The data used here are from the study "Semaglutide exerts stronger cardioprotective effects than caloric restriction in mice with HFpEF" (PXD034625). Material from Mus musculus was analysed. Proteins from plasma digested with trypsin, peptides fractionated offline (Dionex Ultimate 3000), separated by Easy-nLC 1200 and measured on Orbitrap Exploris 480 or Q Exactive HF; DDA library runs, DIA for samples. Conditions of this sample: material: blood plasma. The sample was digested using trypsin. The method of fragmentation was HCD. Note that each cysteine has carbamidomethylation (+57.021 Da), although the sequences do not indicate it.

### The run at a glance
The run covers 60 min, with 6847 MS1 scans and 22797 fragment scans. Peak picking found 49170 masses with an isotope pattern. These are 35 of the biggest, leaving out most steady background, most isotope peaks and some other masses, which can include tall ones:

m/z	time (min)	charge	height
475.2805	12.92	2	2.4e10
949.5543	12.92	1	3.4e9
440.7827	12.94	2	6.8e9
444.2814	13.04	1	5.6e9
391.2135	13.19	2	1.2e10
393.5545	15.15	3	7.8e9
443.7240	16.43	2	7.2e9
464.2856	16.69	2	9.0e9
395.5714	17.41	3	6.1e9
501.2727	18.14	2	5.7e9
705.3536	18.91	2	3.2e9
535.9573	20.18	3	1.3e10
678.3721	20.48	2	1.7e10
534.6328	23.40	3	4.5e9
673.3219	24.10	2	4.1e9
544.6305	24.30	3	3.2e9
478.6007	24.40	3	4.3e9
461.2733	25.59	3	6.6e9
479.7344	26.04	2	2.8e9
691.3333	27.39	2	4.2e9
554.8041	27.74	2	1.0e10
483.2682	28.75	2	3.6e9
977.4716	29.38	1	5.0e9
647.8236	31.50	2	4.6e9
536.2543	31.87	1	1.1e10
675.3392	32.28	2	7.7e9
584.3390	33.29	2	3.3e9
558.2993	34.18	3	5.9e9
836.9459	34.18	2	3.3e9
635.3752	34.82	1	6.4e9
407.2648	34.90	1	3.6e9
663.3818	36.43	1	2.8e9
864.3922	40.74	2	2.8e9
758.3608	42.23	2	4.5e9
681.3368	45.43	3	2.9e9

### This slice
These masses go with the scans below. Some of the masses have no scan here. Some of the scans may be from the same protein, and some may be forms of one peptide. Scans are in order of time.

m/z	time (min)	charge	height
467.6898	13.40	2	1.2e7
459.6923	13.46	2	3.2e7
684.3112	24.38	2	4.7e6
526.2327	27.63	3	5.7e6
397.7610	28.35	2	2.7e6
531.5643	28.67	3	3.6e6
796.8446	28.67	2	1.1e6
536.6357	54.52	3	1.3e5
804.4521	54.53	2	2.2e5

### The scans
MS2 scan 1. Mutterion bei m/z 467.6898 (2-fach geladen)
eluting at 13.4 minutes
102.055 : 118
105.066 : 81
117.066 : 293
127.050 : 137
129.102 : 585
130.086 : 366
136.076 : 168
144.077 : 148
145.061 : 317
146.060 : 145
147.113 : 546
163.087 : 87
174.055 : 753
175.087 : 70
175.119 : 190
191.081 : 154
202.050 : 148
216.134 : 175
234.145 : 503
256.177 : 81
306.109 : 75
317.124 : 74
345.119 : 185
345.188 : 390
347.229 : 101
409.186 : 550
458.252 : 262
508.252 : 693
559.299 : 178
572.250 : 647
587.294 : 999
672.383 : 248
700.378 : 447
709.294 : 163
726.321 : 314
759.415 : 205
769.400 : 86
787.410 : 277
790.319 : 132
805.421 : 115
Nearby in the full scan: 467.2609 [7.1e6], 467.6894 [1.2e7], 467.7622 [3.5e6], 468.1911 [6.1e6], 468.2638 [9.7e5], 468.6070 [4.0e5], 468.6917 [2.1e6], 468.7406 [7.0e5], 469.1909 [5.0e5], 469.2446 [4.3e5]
Peak identities: 117.066 -> a2 | 127.050 -> b2-H2O | 136.076 -> Y immonium | 145.061 -> b2 | 175.119 -> y1 | 345.119 -> b3-H2O | 345.188 -> y3-CH4SO | 409.186 -> y3 | 508.252 -> y4-CH4SO | 572.250 -> y4 | 726.321 -> y5-CH4SO | 790.319 -> y5
Candidate sequences:
#1 GSW[Dioxidation]YSM[Oxidation]R (fairly confident)

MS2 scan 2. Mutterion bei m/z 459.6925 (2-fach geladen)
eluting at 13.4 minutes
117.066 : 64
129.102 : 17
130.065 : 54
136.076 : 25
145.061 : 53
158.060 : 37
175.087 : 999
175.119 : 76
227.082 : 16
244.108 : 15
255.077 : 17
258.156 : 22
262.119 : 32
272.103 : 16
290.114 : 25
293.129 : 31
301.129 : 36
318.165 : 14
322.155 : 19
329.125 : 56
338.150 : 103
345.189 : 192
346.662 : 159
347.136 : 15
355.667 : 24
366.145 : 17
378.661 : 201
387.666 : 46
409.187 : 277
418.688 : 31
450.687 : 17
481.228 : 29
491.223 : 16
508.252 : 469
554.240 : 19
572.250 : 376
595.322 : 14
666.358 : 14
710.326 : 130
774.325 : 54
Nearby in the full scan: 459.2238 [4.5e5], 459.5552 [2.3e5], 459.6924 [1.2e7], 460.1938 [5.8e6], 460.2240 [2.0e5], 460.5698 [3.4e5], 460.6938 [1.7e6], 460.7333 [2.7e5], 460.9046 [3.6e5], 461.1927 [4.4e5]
Compared with scan 1, the neutral mass is about 15.99 Da lighter. Shared peaks include scan 1's b2, y1, y3 and y4. Moved by the same mass: that scan's y5 to 774.325.
Peak identities: 117.066 -> a2 | 136.076 -> Y immonium | 145.061 -> b2 | 175.119 -> y1 | 258.156 -> y2-CH4SO | 322.155 -> y2 | 329.125 -> b3-H2O | 345.189 -> y3-CH4SO | 347.136 -> b3 | 355.667 -> y5-CH4SO 2+ | 378.661 -> y5-H2O 2+ | 387.666 -> y5 2+ | 409.187 -> y3 | 450.687 -> precursor-H2O 2+ | 508.252 -> y4-CH4SO | 554.240 -> y4-H2O | 572.250 -> y4 | 710.326 -> y5-CH4SO | 774.325 -> y5
Candidate sequences:
#1 GSW[Oxidation]YSM[Oxidation]R (fairly confident)

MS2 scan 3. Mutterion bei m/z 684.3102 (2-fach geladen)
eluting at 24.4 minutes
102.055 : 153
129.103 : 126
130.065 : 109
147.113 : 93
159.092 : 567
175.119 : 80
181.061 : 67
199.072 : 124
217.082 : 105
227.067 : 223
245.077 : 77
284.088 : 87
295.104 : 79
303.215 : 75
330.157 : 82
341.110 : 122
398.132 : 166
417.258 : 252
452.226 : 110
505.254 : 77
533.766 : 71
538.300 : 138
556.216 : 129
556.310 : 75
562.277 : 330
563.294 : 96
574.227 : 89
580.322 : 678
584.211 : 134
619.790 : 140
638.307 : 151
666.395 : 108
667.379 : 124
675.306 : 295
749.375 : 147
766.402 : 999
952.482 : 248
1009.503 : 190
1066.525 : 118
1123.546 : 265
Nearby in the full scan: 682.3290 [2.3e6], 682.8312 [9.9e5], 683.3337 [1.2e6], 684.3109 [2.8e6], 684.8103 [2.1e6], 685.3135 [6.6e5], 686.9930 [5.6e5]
Peak identities: none
Candidate sequences: unassigned

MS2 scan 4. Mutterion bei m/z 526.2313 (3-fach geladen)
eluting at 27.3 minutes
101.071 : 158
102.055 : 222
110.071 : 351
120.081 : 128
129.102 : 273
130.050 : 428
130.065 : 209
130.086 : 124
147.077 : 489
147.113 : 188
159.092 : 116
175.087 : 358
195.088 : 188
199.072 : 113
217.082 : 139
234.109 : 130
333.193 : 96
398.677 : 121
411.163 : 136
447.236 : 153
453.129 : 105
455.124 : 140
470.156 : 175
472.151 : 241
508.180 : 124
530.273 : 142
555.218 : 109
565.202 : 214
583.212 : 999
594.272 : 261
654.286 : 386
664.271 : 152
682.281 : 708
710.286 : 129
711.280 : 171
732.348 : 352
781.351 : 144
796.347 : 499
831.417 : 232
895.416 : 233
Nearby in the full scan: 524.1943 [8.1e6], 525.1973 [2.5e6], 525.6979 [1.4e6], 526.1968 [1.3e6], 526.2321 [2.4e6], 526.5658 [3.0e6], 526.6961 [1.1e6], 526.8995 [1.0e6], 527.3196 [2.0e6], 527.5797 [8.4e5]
Peak identities: 110.071 -> H immonium | 129.102 -> y1-H2O | 130.086 -> y1-NH3 | 147.113 -> y1 | 159.092 -> W immonium | 195.088 -> b2 | 199.072 -> internal TD-H2O | 217.082 -> internal TD | 333.193 -> y2 | 398.677 -> y5 2+ | 411.163 -> b4 | 447.236 -> y3 | 508.180 -> b5-H2O | 555.218 -> a6 | 565.202 -> b6-H2O | 583.212 -> b6 | 654.286 -> a7 | 664.271 -> b7-H2O | 682.281 -> b7 | 781.351 -> b8 | 796.347 -> y5 | 895.416 -> y6
Candidate sequences:
#1 HGTDDGVVWM[Dioxidation]NWK (tentative)
#2 HGTDDGVVW[Dioxidation]MNWK (tentative)

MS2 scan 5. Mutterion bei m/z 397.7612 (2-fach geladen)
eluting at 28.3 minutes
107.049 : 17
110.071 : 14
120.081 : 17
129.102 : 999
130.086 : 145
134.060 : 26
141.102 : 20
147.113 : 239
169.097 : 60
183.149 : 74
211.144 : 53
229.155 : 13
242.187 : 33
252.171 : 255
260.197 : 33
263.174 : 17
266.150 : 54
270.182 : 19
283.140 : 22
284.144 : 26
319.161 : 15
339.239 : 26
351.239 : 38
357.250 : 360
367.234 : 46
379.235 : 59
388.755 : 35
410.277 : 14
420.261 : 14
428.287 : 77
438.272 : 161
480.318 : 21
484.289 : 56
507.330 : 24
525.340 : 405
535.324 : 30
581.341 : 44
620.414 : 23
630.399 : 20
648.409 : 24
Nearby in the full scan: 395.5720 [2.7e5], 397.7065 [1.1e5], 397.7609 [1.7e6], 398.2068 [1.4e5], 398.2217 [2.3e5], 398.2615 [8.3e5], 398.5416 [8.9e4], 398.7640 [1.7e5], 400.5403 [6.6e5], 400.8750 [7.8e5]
Peak identities: none
Candidate sequences: none found

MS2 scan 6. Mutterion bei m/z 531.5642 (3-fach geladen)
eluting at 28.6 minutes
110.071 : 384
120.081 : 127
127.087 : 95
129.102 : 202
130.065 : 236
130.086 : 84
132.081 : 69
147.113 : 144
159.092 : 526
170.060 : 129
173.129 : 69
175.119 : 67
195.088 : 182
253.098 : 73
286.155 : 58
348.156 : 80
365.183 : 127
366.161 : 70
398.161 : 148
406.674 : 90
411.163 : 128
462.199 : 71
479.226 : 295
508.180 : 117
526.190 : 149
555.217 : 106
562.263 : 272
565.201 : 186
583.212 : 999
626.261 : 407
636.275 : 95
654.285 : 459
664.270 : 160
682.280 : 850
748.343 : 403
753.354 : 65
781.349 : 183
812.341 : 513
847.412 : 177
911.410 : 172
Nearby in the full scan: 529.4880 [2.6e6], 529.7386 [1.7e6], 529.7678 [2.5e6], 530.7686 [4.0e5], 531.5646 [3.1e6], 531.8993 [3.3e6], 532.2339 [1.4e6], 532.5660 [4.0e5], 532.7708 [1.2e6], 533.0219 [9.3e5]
Peak identities: 110.071 -> H immonium | 129.102 -> y1-H2O | 130.086 -> y1-NH3 | 147.113 -> y1 | 159.092 -> W immonium | 195.088 -> b2 | 286.155 -> internal VW | 348.156 -> y2-NH3 | 365.183 -> y2 | 398.161 -> y5-NH3 2+ | 406.674 -> y5 2+ | 411.163 -> b4 | 462.199 -> y3-NH3 | 479.226 -> y3 | 508.180 -> b5-H2O | 526.190 -> b5 | 555.217 -> a6 | 562.263 -> y4-CH4SO | 565.201 -> b6-H2O | 583.212 -> b6 | 626.261 -> y4 | 654.285 -> a7 | 664.270 -> b7-H2O | 682.280 -> b7 | 748.343 -> y5-CH4SO | 753.354 -> a8 | 781.349 -> b8 | 812.341 -> y5 | 847.412 -> y6-CH4SO | 911.410 -> y6
Candidate sequences:
#1 HGTDDGVVWM[Oxidation]NW[Dioxidation]K (fairly confident)

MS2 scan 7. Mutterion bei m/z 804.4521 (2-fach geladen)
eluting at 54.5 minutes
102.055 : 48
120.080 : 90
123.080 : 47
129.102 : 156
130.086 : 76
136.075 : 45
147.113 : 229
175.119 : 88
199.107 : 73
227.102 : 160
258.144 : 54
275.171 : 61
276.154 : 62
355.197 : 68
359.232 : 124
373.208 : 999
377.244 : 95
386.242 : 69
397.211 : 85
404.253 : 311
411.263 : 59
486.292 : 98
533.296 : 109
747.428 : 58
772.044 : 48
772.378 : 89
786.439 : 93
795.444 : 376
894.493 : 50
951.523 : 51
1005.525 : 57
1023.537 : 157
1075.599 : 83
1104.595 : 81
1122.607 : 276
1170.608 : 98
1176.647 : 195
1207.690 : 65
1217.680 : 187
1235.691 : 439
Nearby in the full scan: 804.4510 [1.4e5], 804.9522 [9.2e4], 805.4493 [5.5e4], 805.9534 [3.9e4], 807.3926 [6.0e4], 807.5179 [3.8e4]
Peak identities: 102.055 -> E immonium | 129.102 -> y1-H2O | 130.086 -> y1-NH3 | 147.113 -> y1 | 199.107 -> internal PE-CO | 227.102 -> internal PE | 258.144 -> y2-H2O | 276.154 -> y2 | 355.197 -> y3-H2O | 373.208 -> y3 | 411.263 -> b4 | 486.292 -> y4 | 795.444 -> precursor-H2O 2+ | 894.493 -> b8 | 1005.525 -> b9-H2O | 1023.537 -> b9 | 1104.595 -> b10-H2O | 1122.607 -> b10 | 1207.690 -> a11 | 1217.680 -> b11-H2O | 1235.691 -> b11
Candidate sequences:
#1 ITVPEEPKEVIPEK (confident)

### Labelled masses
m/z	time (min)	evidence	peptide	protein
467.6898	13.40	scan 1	GSW[Dioxidation]YSM[Oxidation]R	Fgb
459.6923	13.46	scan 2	GSW[Oxidation]YSM[Oxidation]R	Fgb
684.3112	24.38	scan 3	unlabelled	-
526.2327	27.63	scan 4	HGTDDGVVWM[Dioxidation]NWK (site uncertain)	Fgb
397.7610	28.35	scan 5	unlabelled	-
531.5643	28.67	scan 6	HGTDDGVVWM[Oxidation]NW[Dioxidation]K	Fgb
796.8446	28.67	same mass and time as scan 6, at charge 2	HGTDDGVVWM[Oxidation]NW[Dioxidation]K	Fgb
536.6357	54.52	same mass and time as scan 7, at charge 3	ITVPEEPKEVIPEK	Ttn
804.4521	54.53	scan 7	ITVPEEPKEVIPEK	Ttn

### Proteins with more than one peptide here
- Scans 1, 2, 4 and 6: 2 peptides of Fibrinogen beta chain (Fgb, Q8K0E8). These scans cover residues 449-468 of its 481 residues.